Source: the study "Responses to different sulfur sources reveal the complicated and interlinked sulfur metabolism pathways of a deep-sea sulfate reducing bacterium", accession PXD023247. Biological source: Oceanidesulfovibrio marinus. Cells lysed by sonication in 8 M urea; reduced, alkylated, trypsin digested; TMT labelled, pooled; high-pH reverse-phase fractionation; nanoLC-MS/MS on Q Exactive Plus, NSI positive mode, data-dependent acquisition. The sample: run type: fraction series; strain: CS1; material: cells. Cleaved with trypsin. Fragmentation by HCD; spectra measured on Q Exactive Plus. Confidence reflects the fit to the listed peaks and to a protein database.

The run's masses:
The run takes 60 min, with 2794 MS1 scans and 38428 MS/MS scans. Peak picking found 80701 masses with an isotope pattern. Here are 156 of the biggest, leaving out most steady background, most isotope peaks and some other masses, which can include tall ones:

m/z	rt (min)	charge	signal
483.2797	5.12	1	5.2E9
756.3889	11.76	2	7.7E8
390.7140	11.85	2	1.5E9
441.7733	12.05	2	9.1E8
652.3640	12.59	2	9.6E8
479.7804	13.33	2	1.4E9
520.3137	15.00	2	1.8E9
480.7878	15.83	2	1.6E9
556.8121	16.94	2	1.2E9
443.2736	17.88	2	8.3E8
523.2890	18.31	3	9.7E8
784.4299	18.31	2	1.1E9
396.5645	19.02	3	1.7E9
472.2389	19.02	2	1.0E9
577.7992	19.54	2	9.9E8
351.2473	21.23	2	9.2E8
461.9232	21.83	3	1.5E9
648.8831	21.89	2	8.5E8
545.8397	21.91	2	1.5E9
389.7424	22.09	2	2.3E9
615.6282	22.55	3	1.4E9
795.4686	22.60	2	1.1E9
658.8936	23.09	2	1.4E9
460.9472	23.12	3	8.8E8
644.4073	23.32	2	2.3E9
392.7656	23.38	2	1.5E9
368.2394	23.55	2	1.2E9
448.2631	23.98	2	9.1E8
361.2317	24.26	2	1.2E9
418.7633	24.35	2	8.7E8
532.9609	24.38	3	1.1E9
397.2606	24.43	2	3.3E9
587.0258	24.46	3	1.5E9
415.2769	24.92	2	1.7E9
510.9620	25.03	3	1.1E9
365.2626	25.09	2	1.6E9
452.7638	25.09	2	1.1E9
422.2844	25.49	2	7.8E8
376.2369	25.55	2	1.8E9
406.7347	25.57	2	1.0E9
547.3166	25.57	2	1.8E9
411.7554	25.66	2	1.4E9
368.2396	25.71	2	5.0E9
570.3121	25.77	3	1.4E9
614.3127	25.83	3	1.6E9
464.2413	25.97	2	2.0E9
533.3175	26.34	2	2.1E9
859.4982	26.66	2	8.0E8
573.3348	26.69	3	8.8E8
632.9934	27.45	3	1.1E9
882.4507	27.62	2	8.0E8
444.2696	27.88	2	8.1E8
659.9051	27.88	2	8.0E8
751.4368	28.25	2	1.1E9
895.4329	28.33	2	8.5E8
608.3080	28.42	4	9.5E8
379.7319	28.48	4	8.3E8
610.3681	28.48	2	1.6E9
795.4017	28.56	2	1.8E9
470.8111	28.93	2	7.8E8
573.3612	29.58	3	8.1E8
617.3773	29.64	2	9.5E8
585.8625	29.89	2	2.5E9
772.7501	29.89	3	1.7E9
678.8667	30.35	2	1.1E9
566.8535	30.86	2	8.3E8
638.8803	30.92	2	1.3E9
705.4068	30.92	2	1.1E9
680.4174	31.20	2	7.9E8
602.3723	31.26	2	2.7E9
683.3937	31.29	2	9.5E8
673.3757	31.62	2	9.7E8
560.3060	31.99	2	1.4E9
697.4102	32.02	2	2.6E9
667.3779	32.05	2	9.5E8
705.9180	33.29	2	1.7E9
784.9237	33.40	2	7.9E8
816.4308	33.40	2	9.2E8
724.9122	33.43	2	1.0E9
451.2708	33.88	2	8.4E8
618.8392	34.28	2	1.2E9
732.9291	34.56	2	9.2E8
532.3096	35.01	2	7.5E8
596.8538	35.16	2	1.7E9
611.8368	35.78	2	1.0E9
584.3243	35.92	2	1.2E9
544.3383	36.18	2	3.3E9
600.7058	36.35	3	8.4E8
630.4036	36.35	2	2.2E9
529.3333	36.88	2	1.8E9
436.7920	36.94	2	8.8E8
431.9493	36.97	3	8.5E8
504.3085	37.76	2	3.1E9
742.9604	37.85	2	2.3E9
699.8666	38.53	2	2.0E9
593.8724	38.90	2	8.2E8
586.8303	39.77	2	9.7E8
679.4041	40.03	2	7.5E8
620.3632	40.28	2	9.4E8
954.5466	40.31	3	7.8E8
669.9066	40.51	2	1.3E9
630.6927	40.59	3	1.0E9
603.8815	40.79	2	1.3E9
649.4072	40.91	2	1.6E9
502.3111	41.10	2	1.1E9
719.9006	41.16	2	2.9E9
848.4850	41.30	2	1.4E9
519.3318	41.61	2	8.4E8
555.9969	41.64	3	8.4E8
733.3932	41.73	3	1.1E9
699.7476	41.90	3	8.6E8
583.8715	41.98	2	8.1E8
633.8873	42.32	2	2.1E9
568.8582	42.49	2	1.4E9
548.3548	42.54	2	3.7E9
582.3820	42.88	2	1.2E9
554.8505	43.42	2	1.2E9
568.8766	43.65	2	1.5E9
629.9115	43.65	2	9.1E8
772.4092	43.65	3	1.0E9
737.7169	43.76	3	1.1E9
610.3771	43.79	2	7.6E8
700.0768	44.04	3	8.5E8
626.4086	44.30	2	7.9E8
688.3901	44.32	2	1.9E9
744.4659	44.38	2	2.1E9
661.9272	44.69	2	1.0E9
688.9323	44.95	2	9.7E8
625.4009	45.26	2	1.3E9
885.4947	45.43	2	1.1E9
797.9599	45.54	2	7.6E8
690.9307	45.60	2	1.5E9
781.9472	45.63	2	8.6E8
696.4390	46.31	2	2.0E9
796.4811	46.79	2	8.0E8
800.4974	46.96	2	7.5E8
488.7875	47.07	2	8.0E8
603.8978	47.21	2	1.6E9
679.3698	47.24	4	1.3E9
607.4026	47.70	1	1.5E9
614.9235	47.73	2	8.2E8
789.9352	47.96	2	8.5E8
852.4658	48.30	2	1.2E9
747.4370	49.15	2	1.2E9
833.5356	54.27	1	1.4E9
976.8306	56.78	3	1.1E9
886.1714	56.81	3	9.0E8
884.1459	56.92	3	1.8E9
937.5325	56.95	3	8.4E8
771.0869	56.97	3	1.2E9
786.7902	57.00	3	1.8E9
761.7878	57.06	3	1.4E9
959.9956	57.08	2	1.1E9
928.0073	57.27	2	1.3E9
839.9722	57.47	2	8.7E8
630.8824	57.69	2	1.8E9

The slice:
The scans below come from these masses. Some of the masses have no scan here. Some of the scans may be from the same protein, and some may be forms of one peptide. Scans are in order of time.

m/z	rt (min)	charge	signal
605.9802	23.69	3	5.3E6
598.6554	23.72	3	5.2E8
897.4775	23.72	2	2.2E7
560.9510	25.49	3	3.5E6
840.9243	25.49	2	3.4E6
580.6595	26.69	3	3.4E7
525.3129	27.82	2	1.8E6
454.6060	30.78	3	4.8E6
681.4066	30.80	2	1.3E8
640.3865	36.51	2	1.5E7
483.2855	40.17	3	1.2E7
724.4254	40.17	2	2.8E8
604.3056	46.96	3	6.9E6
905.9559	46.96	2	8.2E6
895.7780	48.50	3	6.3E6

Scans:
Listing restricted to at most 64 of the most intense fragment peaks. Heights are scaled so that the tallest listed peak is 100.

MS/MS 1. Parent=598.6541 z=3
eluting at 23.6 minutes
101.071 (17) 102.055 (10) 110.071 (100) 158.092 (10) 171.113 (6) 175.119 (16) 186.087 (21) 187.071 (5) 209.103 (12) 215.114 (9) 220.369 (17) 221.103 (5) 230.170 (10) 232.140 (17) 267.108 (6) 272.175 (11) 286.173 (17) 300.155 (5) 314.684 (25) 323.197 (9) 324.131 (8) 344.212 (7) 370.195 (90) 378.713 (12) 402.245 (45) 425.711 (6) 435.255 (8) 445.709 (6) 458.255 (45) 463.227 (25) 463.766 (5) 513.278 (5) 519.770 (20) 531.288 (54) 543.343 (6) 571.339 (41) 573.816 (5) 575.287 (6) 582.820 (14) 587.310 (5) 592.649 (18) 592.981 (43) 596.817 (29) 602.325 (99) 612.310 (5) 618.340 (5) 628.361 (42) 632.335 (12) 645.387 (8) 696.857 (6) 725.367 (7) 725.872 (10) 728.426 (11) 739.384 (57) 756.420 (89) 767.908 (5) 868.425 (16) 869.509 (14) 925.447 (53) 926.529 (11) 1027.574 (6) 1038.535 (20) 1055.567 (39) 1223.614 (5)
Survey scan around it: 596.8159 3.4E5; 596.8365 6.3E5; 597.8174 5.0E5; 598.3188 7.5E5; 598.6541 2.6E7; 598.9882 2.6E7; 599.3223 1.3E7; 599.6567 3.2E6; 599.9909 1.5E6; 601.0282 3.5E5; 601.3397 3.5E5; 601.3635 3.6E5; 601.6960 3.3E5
Peak labels: 175.119 -> y_1 | 232.140 -> y_2 | 402.245 -> y_4 | 531.288 -> y_5 | 602.325 -> y_6 | 739.384 -> y_7 | 370.195 -> y_7^2 | 868.425 -> y_8 | 925.447 -> y_9 | 463.227 -> y_9^2 | 1038.535 -> y_10 | 519.770 -> y_10^2 | 1223.614 -> y_12 | 612.310 -> y_12^2 | 725.872 -> y_14^2 | 344.212 -> b_1 | 458.255 -> b_2 | 571.339 -> b_3 | 628.361 -> b_4 | 756.420 -> b_5 | 869.509 -> b_6 | 926.529 -> b_7 | 1055.567 -> b_8 | 596.817 -> b_9^2 | 632.335 -> b_10^2 | 696.857 -> b_11^2 | 725.367 -> b_12^2 | 158.092 -> y_1-17 | 215.114 -> y_2-17 | 513.278 -> y_5-18 | 425.711 -> y_8-18^2 | 575.287 -> y_11-17^2 | 543.343 -> a_3 | 728.426 -> a_5 | 1027.574 -> a_8 | 592.649 -> parent-18^3 | 592.981 -> parent-17^3 | 171.113 -> internal LG | 186.087 -> internal GQ | 187.071 -> internal GE | 209.103 -> internal HA | 267.108 -> internal EH | 300.155 -> internal LGE | 324.131 -> internal GEH | 101.071 -> imm(Q) | 102.055 -> imm(E) | 110.071 -> imm(H) | 230.170 -> intact tag
Assignment: [+229.1629]-NNLGQLGEHAEGIGR, very strong, 99%
Source protein: HAMP domain-containing protein (E8L03_19785, A0ABX6NLB8)

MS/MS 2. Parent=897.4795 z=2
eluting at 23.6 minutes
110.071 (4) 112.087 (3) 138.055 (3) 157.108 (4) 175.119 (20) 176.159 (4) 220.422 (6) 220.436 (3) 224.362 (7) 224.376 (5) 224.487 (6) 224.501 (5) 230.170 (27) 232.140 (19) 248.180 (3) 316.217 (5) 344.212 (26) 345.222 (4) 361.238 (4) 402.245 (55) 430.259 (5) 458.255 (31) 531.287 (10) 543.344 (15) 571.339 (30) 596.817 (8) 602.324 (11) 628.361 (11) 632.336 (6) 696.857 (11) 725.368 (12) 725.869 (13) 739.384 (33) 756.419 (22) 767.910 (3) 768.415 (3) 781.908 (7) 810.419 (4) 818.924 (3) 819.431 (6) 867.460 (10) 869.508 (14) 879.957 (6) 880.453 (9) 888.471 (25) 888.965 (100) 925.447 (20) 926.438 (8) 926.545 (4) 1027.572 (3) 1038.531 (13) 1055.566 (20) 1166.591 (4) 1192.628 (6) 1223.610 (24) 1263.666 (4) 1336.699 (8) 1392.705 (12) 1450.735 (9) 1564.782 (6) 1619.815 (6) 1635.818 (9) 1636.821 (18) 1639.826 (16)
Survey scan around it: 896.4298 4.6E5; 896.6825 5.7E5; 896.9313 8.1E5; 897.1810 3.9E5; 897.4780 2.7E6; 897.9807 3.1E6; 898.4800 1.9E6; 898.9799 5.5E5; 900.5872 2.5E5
The same neutral mass as scan 1, at another charge and at about the same time. Recurring here: that scan's y_4, y_5, y_6, y_7, y_9, y_10, y_12 and y_14^2.
Peak labels: 175.119 -> y_1 | 232.140 -> y_2 | 345.222 -> y_3 | 402.245 -> y_4 | 531.287 -> y_5 | 602.324 -> y_6 | 739.384 -> y_7 | 925.447 -> y_9 | 1038.531 -> y_10 | 1166.591 -> y_11 | 1223.610 -> y_12 | 1336.699 -> y_13 | 1450.735 -> y_14 | 725.869 -> y_14^2 | 344.212 -> b_1 | 458.255 -> b_2 | 571.339 -> b_3 | 628.361 -> b_4 | 756.419 -> b_5 | 869.508 -> b_6 | 1055.566 -> b_8 | 1192.628 -> b_9 | 596.817 -> b_9^2 | 1263.666 -> b_10 | 632.336 -> b_10^2 | 1392.705 -> b_11 | 696.857 -> b_11^2 | 725.368 -> b_12^2 | 781.908 -> b_13^2 | 810.419 -> b_14^2 | 157.108 -> y_1-18 | 316.217 -> a_1 | 430.259 -> a_2 | 543.344 -> a_3 | 1027.572 -> a_8 | 888.471 -> parent-18^2 | 888.965 -> parent-17^2 | 110.071 -> imm(H) | 112.087 -> imm(R-17) | 230.170 -> intact tag
Assignment: [+229.1629]-NNLGQLGEHAEGIGR, very strong, 99%
Source protein: HAMP domain-containing protein (E8L03_19785, A0ABX6NLB8)

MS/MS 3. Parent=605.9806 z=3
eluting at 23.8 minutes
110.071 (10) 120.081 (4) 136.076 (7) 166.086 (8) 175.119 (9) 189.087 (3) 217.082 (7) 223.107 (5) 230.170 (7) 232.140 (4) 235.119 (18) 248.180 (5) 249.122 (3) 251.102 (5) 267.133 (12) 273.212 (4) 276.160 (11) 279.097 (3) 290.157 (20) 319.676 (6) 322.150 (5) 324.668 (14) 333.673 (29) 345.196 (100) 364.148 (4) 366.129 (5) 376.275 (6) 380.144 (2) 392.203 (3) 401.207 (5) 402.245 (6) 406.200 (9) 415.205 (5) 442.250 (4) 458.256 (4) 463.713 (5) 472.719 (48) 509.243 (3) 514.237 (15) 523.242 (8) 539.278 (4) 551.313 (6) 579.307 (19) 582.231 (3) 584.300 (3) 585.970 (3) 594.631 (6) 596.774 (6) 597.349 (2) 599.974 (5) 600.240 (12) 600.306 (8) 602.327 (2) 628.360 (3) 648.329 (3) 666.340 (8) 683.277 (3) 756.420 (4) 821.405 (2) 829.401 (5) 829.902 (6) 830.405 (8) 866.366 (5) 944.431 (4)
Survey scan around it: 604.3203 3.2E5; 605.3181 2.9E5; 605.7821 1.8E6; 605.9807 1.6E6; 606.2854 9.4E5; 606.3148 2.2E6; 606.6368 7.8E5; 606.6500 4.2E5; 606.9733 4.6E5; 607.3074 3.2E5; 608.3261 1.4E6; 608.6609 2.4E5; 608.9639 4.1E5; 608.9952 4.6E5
Peak labels: 175.119 -> y_1 | 232.140 -> y_2 | 402.245 -> y_4 | 602.327 -> y_6 | 458.256 -> b_2 | 628.360 -> b_4 | 756.420 -> b_5 | 821.405 -> b_14^2 | 599.974 -> parent-18^3 | 600.306 -> parent-17^3 | 110.071 -> imm(H) | 230.170 -> intact tag
Assignment: [+229.1629]-NNLGQLGEHAEGIGR with a sodium ion in place of a proton (+21.982 Da); the site is not settled, weak, 40%
Source protein: HAMP domain-containing protein (E8L03_19785, A0ABX6NLB8), if the peptide is right

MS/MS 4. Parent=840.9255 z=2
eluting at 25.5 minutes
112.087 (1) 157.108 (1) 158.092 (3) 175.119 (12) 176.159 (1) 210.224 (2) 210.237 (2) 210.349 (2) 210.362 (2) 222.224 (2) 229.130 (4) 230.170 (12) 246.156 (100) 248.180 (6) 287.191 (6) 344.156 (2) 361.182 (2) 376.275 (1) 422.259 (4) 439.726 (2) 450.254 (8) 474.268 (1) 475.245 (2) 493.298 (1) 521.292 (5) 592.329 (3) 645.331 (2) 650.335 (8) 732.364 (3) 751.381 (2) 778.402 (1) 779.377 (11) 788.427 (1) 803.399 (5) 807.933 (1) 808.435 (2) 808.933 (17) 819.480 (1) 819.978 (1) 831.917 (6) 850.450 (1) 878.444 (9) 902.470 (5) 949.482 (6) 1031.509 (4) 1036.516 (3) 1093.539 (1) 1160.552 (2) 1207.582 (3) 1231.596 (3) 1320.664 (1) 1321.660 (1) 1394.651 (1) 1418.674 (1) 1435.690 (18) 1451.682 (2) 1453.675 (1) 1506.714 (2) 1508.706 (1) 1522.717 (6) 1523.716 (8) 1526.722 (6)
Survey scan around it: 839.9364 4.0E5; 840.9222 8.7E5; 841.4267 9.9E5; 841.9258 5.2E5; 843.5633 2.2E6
Peak labels: 175.119 -> y_1 | 246.156 -> y_2 | 361.182 -> y_3 | 474.268 -> y_4 | 645.331 -> y_6 | 732.364 -> y_7 | 803.399 -> y_8 | 902.470 -> y_9 | 1031.509 -> y_10 | 1160.552 -> y_11 | 1231.596 -> y_12 | 1394.651 -> y_13 | 287.191 -> b_1 | 450.254 -> b_2 | 521.292 -> b_3 | 650.335 -> b_4 | 779.377 -> b_5 | 878.444 -> b_6 | 949.482 -> b_7 | 1036.516 -> b_8 | 1093.539 -> b_9 | 1207.582 -> b_10 | 1320.664 -> b_11 | 1435.690 -> b_12 | 1506.714 -> b_13 | 157.108 -> y_1-18 | 158.092 -> y_1-17 | 229.130 -> y_2-17 | 344.156 -> y_3-17 | 1418.674 -> b_12-17 | 422.259 -> a_2 | 493.298 -> a_3 | 751.381 -> a_5 | 850.450 -> a_6 | 831.917 -> parent-18^2 | 112.087 -> imm(R-17) | 230.170 -> intact tag | 1321.660 -> b_11 isotope
Assignment: [+229.1629]-GYAEEVASGNLDAR, very strong, 99%
Source protein: HAMP domain-containing protein (E8L03_19785, A0ABX6NLB8)

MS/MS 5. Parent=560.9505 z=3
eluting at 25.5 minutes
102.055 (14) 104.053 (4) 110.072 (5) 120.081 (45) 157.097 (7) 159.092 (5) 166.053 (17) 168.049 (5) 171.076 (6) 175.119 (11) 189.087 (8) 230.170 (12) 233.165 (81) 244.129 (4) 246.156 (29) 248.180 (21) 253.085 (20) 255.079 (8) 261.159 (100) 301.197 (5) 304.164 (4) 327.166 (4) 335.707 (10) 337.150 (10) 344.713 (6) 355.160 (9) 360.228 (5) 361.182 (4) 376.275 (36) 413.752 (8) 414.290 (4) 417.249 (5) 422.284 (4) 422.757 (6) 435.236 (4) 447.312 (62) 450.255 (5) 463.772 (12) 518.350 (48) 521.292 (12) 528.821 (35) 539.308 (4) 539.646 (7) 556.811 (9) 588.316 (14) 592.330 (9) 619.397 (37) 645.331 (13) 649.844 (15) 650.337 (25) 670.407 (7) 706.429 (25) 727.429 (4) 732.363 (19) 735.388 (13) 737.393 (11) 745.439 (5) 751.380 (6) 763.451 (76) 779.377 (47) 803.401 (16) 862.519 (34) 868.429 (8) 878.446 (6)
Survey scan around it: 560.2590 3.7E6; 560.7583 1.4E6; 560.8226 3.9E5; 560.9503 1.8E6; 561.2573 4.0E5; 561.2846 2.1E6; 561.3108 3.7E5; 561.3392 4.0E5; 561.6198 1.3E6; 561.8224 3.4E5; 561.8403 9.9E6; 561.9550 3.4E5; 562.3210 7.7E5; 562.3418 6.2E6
Same neutral mass as scan 4, at another charge and at about the same time. Shared peaks include that scan's b_5, b_6, y_1, y_2, y_3, y_6, y_7 and y_8.
Peak labels: 175.119 -> y_1 | 246.156 -> y_2 | 361.182 -> y_3 | 645.331 -> y_6 | 732.363 -> y_7 | 803.401 -> y_8 | 450.255 -> b_2 | 521.292 -> b_3 | 650.337 -> b_4 | 779.377 -> b_5 | 878.446 -> b_6 | 751.380 -> a_5 | 102.055 -> imm(E) | 230.170 -> intact tag
Assignment: [+229.1629]-GYAEEVASGNLDAR, very strong, 99%
Source protein: HAMP domain-containing protein (E8L03_19785, A0ABX6NLB8)

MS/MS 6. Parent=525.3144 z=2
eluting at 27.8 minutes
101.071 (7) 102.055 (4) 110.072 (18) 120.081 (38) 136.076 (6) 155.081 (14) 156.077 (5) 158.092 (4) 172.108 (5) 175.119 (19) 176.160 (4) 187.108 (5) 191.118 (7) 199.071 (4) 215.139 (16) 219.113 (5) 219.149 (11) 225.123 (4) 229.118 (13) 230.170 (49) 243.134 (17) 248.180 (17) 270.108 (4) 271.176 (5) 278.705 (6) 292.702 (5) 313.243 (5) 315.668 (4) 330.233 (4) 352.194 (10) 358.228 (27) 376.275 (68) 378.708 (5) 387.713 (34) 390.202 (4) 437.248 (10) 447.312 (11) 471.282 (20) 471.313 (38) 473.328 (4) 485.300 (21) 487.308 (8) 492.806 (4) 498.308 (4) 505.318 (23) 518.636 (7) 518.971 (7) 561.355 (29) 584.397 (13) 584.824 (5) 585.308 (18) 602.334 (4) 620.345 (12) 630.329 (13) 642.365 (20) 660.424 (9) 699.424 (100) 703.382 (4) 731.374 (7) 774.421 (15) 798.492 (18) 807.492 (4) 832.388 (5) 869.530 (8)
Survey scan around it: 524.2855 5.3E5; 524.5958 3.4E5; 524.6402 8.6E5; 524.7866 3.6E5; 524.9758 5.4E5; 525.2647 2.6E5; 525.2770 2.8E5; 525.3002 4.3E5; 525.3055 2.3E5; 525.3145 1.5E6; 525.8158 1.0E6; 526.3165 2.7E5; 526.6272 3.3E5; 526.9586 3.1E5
Peak labels: 376.275 -> y_1 | 447.312 -> y_2 | 561.355 -> y_3 | 660.424 -> y_4 | 807.492 -> y_5 | 243.134 -> b_2 | 390.202 -> b_3 | 225.123 -> b_2-18 | 585.308 -> b_5-18 | 102.055 -> a_1 | 215.139 -> a_2 | 120.081 -> imm(F) | 230.170 -> intact tag
Assignment: ELFVNAK[+229.1629], very strong, 98%
Source protein: HAMP domain-containing protein (E8L03_19785, A0ABX6NLB8)

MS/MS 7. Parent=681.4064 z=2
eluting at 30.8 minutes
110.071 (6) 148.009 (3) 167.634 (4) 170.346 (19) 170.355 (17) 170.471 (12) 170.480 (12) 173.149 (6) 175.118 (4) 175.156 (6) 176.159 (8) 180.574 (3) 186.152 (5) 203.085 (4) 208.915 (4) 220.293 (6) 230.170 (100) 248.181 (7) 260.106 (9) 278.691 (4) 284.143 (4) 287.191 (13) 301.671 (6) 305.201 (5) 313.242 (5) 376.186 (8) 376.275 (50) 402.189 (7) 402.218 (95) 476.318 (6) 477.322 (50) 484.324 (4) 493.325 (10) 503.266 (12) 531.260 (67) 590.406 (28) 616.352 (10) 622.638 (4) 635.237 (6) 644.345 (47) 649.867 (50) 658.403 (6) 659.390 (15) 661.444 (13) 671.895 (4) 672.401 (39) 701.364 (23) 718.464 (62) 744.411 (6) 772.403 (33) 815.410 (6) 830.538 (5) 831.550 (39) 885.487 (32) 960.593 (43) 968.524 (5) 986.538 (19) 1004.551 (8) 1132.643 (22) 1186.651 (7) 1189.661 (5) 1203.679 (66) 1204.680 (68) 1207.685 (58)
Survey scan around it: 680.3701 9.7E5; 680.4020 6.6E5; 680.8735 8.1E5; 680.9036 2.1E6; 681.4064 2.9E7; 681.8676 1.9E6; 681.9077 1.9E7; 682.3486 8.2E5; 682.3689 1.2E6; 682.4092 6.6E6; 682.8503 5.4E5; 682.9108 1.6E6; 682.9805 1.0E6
Peak labels: 376.275 -> y_1 | 477.322 -> y_2 | 590.406 -> y_3 | 661.444 -> y_4 | 718.464 -> y_5 | 831.550 -> y_6 | 960.593 -> y_7 | 287.191 -> b_1 | 402.218 -> b_2 | 531.260 -> b_3 | 644.345 -> b_4 | 701.364 -> b_5 | 772.403 -> b_6 | 885.487 -> b_7 | 986.538 -> b_8 | 968.524 -> b_8-18 | 503.266 -> a_3 | 616.352 -> a_4 | 744.411 -> a_6 | 672.401 -> parent-18^2 | 230.170 -> intact tag
Assignment: [+229.1629]-GDEIGALTK[+229.1629], very strong, 99%
Source protein: HAMP domain-containing protein (E8L03_19785, A0ABX6NLB8)

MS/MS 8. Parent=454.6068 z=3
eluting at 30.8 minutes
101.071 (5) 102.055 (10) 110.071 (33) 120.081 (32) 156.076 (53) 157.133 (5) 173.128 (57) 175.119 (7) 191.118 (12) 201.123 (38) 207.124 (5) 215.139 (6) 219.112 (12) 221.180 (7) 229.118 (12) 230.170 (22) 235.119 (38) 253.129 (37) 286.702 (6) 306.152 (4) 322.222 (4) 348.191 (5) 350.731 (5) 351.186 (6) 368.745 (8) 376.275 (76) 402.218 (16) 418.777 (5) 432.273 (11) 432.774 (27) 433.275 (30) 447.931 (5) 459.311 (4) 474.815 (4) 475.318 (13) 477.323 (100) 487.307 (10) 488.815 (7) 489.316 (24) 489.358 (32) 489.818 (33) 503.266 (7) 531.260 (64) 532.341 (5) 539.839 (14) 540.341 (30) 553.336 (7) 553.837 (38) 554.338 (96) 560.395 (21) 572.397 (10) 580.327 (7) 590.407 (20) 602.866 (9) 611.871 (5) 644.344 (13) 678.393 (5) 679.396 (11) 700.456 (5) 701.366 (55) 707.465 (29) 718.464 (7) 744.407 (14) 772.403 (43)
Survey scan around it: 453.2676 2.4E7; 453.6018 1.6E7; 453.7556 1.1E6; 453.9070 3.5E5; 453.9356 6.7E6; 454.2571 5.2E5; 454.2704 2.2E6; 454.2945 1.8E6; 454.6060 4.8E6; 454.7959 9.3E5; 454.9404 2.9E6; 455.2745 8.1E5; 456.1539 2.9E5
Same neutral mass as scan 7, at another charge and at about the same time. Shared peaks include that scan's b_3, b_4, b_5, b_6, y_1, y_2, y_3 and y_5.
Peak labels: 376.275 -> y_1 | 477.323 -> y_2 | 590.407 -> y_3 | 718.464 -> y_5 | 402.218 -> b_2 | 531.260 -> b_3 | 644.344 -> b_4 | 701.366 -> b_5 | 772.403 -> b_6 | 459.311 -> y_2-18 | 572.397 -> y_3-18 | 286.702 -> y_3-18^2 | 322.222 -> y_4-18^2 | 700.456 -> y_5-18 | 350.731 -> y_5-18^2 | 503.266 -> a_3 | 744.407 -> a_6 | 102.055 -> imm(E) | 230.170 -> intact tag
Assignment: [+229.1629]-GDEIGALTK[+229.1629], very strong, 99%
Source protein: HAMP domain-containing protein (E8L03_19785, A0ABX6NLB8)

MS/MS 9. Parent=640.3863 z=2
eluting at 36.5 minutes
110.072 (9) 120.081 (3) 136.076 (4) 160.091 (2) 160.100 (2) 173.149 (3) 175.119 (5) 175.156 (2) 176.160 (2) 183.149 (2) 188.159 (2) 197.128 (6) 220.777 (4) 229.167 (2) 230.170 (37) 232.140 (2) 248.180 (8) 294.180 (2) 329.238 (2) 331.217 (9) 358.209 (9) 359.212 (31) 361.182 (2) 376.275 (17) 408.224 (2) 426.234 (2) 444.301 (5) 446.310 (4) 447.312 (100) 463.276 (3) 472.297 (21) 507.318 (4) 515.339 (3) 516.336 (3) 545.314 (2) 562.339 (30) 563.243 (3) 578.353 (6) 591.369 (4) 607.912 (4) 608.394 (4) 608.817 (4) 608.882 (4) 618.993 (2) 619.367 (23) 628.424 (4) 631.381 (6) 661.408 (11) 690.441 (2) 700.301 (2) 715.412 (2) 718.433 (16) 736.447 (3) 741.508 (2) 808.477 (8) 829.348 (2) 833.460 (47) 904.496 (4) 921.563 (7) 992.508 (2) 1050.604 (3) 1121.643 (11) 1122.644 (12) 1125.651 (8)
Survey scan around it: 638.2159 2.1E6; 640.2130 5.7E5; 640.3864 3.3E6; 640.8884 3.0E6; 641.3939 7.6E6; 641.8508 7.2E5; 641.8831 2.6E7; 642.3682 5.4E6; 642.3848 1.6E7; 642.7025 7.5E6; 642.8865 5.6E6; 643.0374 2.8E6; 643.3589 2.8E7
Peak labels: 376.275 -> y_1 | 447.312 -> y_2 | 562.339 -> y_3 | 661.408 -> y_4 | 808.477 -> y_5 | 921.563 -> y_6 | 359.212 -> b_1 | 472.297 -> b_2 | 619.367 -> b_3 | 718.433 -> b_4 | 833.460 -> b_5 | 904.496 -> b_6 | 545.314 -> y_3-17 | 331.217 -> a_1 | 444.301 -> a_2 | 591.369 -> a_3 | 690.441 -> a_4 | 631.381 -> parent-18^2 | 120.081 -> imm(F) | 230.170 -> intact tag
Assignment: [+229.1629]-ELFVN[+0.9840]AK[+229.1629], very strong, 99%
Source protein: HAMP domain-containing protein (E8L03_19785, A0ABX6NLB8)

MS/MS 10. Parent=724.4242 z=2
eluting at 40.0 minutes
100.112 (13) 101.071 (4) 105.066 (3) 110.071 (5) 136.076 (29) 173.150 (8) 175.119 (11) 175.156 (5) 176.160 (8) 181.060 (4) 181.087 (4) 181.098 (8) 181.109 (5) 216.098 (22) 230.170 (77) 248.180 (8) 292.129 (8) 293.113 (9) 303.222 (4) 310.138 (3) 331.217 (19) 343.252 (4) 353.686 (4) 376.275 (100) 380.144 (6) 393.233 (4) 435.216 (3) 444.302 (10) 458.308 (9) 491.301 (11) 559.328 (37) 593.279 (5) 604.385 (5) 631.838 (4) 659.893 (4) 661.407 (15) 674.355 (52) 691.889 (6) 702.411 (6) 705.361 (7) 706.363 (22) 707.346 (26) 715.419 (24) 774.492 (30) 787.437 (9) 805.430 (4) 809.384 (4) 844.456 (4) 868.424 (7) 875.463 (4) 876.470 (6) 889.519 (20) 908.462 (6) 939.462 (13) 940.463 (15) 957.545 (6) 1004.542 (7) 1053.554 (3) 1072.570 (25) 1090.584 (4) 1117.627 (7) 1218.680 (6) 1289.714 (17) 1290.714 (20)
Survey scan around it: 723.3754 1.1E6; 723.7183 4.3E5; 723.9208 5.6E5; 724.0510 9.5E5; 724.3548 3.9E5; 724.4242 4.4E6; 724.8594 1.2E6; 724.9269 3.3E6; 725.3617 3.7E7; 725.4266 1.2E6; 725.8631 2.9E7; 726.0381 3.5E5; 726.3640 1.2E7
Peak labels: 376.275 -> y_1 | 491.301 -> y_2 | 604.385 -> y_3 | 661.407 -> y_4 | 774.492 -> y_5 | 889.519 -> y_6 | 1004.542 -> y_7 | 1117.627 -> y_8 | 331.217 -> b_1 | 444.302 -> b_2 | 559.328 -> b_3 | 674.355 -> b_4 | 787.437 -> b_5 | 844.456 -> b_6 | 957.545 -> b_7 | 1072.570 -> b_8 | 303.222 -> a_1 | 715.419 -> parent-18^2 | 230.170 -> intact tag
Assignment: [+229.1629]-TLDDLGLDK[+229.1629], very strong, 99%
Source protein: HAMP domain-containing protein (E8L03_19785, A0ABX6NLB8)

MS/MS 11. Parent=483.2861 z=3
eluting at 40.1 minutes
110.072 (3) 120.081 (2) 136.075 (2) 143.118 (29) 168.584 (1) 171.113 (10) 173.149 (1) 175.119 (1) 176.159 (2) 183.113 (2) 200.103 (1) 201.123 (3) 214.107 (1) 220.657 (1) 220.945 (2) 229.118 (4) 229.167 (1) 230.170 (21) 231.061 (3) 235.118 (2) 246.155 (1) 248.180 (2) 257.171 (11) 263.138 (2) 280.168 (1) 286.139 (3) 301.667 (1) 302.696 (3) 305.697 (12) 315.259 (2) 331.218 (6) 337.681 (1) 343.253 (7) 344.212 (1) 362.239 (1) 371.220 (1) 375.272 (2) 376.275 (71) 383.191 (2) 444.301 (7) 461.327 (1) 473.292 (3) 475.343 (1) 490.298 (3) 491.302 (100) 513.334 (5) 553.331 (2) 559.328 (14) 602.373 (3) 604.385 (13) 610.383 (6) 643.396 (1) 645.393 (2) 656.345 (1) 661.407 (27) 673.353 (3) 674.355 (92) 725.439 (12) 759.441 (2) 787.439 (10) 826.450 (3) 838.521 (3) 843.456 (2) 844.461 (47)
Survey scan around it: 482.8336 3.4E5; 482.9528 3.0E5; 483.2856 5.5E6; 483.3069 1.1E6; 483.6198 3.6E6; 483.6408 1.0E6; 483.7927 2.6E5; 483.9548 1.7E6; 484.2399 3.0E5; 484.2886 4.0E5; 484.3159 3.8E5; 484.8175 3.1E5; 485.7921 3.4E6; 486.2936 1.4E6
Same neutral mass as scan 10, at another charge and at about the same time. The peaks in common include scan 10's b_3, b_4, b_5, b_6, y_1, y_2, y_3 and y_4.
Peak labels: 376.275 -> y_1 | 491.302 -> y_2 | 246.155 -> y_2^2 | 604.385 -> y_3 | 302.696 -> y_3^2 | 661.407 -> y_4 | 331.218 -> b_1 | 444.301 -> b_2 | 559.328 -> b_3 | 674.355 -> b_4 | 787.439 -> b_5 | 844.461 -> b_6 | 473.292 -> y_2-18 | 643.396 -> y_4-18 | 656.345 -> b_4-18 | 826.450 -> b_6-18 | 759.441 -> a_5 | 143.118 -> internal LG-28 | 171.113 -> internal LG | 201.123 -> internal LD-28 | 229.118 -> internal LD | 231.061 -> internal DD | 286.139 -> internal DLG | 230.170 -> intact tag
Assignment: [+229.1629]-TLDDLGLDK[+229.1629], very strong, 99%
Source protein: HAMP domain-containing protein (E8L03_19785, A0ABX6NLB8)

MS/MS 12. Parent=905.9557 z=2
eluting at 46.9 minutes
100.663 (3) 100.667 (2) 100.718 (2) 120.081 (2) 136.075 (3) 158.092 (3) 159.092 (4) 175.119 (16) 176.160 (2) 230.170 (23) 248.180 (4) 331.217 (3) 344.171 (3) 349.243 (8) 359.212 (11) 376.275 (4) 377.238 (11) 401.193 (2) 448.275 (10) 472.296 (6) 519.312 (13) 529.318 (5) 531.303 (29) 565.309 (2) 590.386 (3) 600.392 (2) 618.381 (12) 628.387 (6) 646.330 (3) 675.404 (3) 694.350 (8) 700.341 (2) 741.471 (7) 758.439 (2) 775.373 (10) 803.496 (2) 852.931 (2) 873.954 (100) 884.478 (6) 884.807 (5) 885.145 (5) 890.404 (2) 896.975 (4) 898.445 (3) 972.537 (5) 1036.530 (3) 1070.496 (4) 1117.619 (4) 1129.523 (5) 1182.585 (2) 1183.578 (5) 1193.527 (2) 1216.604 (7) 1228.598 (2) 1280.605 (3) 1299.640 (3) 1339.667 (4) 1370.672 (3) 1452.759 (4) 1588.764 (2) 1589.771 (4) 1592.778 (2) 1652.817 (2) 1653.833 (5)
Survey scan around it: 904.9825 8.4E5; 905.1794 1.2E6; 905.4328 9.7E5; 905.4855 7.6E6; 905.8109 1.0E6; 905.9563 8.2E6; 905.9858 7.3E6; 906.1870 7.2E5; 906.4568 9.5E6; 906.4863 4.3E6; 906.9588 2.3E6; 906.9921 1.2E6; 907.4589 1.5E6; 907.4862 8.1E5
Peak labels: 175.119 -> y_1 | 531.303 -> y_4 | 646.330 -> y_5 | 775.373 -> y_6 | 890.404 -> y_7 | 1193.527 -> y_10 | 377.238 -> b_1 | 448.275 -> b_2 | 519.312 -> b_3 | 618.381 -> b_4 | 675.404 -> b_5 | 1036.530 -> b_8 | 1280.605 -> b_10 | 158.092 -> y_1-17 | 344.171 -> y_2-17 | 401.193 -> y_3-17 | 1129.523 -> y_10-64 | 1228.598 -> y_11-64 | 1299.640 -> y_12-64 | 1370.672 -> y_13-64 | 758.439 -> b_6-64 | 972.537 -> b_8-64 | 1216.604 -> b_10-64 | 349.243 -> a_1 | 590.386 -> a_4 | 873.954 -> parent-64^2 | 120.081 -> imm(F) | 159.092 -> imm(W) | 230.170 -> intact tag
Assignment: [+229.1629]-FAAVGM[+15.9949]VDEDLGWR, very strong, 99%
Source protein: HAMP domain-containing protein (E8L03_19785, A0ABX6NLB8)
Further peaks fit a co-eluting peptide: [+229.1629]-ELGVLYPDESFGVR, charge 2, m/z 905.49; its peaks: 472.296 -> b_2 | 529.318 -> b_3 | 565.309 -> y_5 | 628.387 -> b_4 | 694.350 -> y_6 | 741.471 -> b_5 | 1182.585 -> y_10

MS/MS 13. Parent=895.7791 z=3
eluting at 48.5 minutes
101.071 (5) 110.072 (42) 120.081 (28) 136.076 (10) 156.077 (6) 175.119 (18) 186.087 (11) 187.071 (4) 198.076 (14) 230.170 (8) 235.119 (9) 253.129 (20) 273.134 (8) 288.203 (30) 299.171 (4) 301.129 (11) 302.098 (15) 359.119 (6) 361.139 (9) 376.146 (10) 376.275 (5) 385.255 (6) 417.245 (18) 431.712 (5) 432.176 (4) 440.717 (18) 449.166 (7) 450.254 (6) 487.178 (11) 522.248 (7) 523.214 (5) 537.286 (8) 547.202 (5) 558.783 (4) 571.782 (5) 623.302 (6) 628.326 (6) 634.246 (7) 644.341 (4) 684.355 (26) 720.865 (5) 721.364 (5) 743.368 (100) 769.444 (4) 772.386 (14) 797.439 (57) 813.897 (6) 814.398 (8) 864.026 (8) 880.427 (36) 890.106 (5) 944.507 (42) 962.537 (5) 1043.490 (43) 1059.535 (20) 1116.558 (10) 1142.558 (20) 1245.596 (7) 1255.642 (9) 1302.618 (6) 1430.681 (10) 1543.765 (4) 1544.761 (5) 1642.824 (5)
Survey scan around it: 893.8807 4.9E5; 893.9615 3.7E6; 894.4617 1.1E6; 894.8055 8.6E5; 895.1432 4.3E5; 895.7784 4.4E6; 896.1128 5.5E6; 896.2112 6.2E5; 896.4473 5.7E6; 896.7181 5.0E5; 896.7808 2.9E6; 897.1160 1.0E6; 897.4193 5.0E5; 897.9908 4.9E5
Peak labels: 175.119 -> y_1 | 288.203 -> y_2 | 417.245 -> y_3 | 743.368 -> y_6 | 880.427 -> y_7 | 440.717 -> y_7^2 | 1043.490 -> y_8 | 522.248 -> y_8^2 | 1142.558 -> y_9 | 571.782 -> y_9^2 | 1255.642 -> y_10 | 628.326 -> y_10^2 | 720.865 -> y_12^2 | 813.897 -> y_14^2 | 450.254 -> b_2 | 537.286 -> b_3 | 684.355 -> b_4 | 797.439 -> b_5 | 944.507 -> b_6 | 1059.535 -> b_7 | 1116.558 -> b_8 | 1245.596 -> b_9 | 1302.618 -> b_10 | 1430.681 -> b_11 | 1543.765 -> b_12 | 1642.824 -> b_13 | 431.712 -> y_7-18^2 | 769.444 -> a_5 | 890.106 -> parent-17^3 | 186.087 -> internal GQ | 187.071 -> internal GE | 235.119 -> internal HP | 273.134 -> internal YH-28 | 299.171 -> internal GQL | 301.129 -> internal YH | 302.098 -> internal N[+0.9840]GE | 359.119 -> internal NDE | 449.166 -> internal FN[+0.9840]GE | 101.071 -> imm(Q) | 110.072 -> imm(H) | 120.081 -> imm(F) | 136.076 -> imm(Y) | 230.170 -> intact tag | 721.364 -> y_12^2 isotope | 814.398 -> y_14^2 isotope | 1544.761 -> b_12 isotope
Assignment: [+229.1629]-GYSFLFN[+0.9840]GEGQLVYHPNDELR, very strong, 99%
Source protein: HAMP domain-containing protein (E8L03_19785, A0ABX6NLB8)

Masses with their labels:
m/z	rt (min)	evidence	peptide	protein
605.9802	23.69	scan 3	[+229.1629]-NNLGQLGEHAEGIGR + a sodium ion in place of a proton (+21.982 Da) (site open) (only a guess)	HAMP domain-containing protein (A0ABX6NLB8), if the peptide is right
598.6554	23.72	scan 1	[+229.1629]-NNLGQLGEHAEGIGR	HAMP domain-containing protein (A0ABX6NLB8)
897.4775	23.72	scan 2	[+229.1629]-NNLGQLGEHAEGIGR	HAMP domain-containing protein (A0ABX6NLB8)
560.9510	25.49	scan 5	[+229.1629]-GYAEEVASGNLDAR	HAMP domain-containing protein (A0ABX6NLB8)
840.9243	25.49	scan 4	[+229.1629]-GYAEEVASGNLDAR	HAMP domain-containing protein (A0ABX6NLB8)
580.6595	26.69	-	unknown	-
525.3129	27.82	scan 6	ELFVNAK[+229.1629]	HAMP domain-containing protein (A0ABX6NLB8)
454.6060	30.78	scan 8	[+229.1629]-GDEIGALTK[+229.1629]	HAMP domain-containing protein (A0ABX6NLB8)
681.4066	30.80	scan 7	[+229.1629]-GDEIGALTK[+229.1629]	HAMP domain-containing protein (A0ABX6NLB8)
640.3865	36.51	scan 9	[+229.1629]-ELFVN[+0.9840]AK[+229.1629]	HAMP domain-containing protein (A0ABX6NLB8)
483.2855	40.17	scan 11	[+229.1629]-TLDDLGLDK[+229.1629]	HAMP domain-containing protein (A0ABX6NLB8)
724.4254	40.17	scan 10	[+229.1629]-TLDDLGLDK[+229.1629]	HAMP domain-containing protein (A0ABX6NLB8)
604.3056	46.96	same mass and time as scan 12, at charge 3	[+229.1629]-FAAVGM[+15.9949]VDEDLGWR	HAMP domain-containing protein (A0ABX6NLB8)
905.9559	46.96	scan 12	[+229.1629]-FAAVGM[+15.9949]VDEDLGWR	HAMP domain-containing protein (A0ABX6NLB8)
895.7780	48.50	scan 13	[+229.1629]-GYSFLFN[+0.9840]GEGQLVYHPNDELR	HAMP domain-containing protein (A0ABX6NLB8)

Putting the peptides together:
- Scans 1, 2, 4, 5, 6, 7, 8, 9, 10, 11, 12 and 13: 7 peptides of HAMP domain-containing protein (E8L03_19785, A0ABX6NLB8). These scans cover residues 238-258, 261-276, 290-303, 356-369, 375-383 and 535-549 of its 717 residues. Scan 3 may belong here too.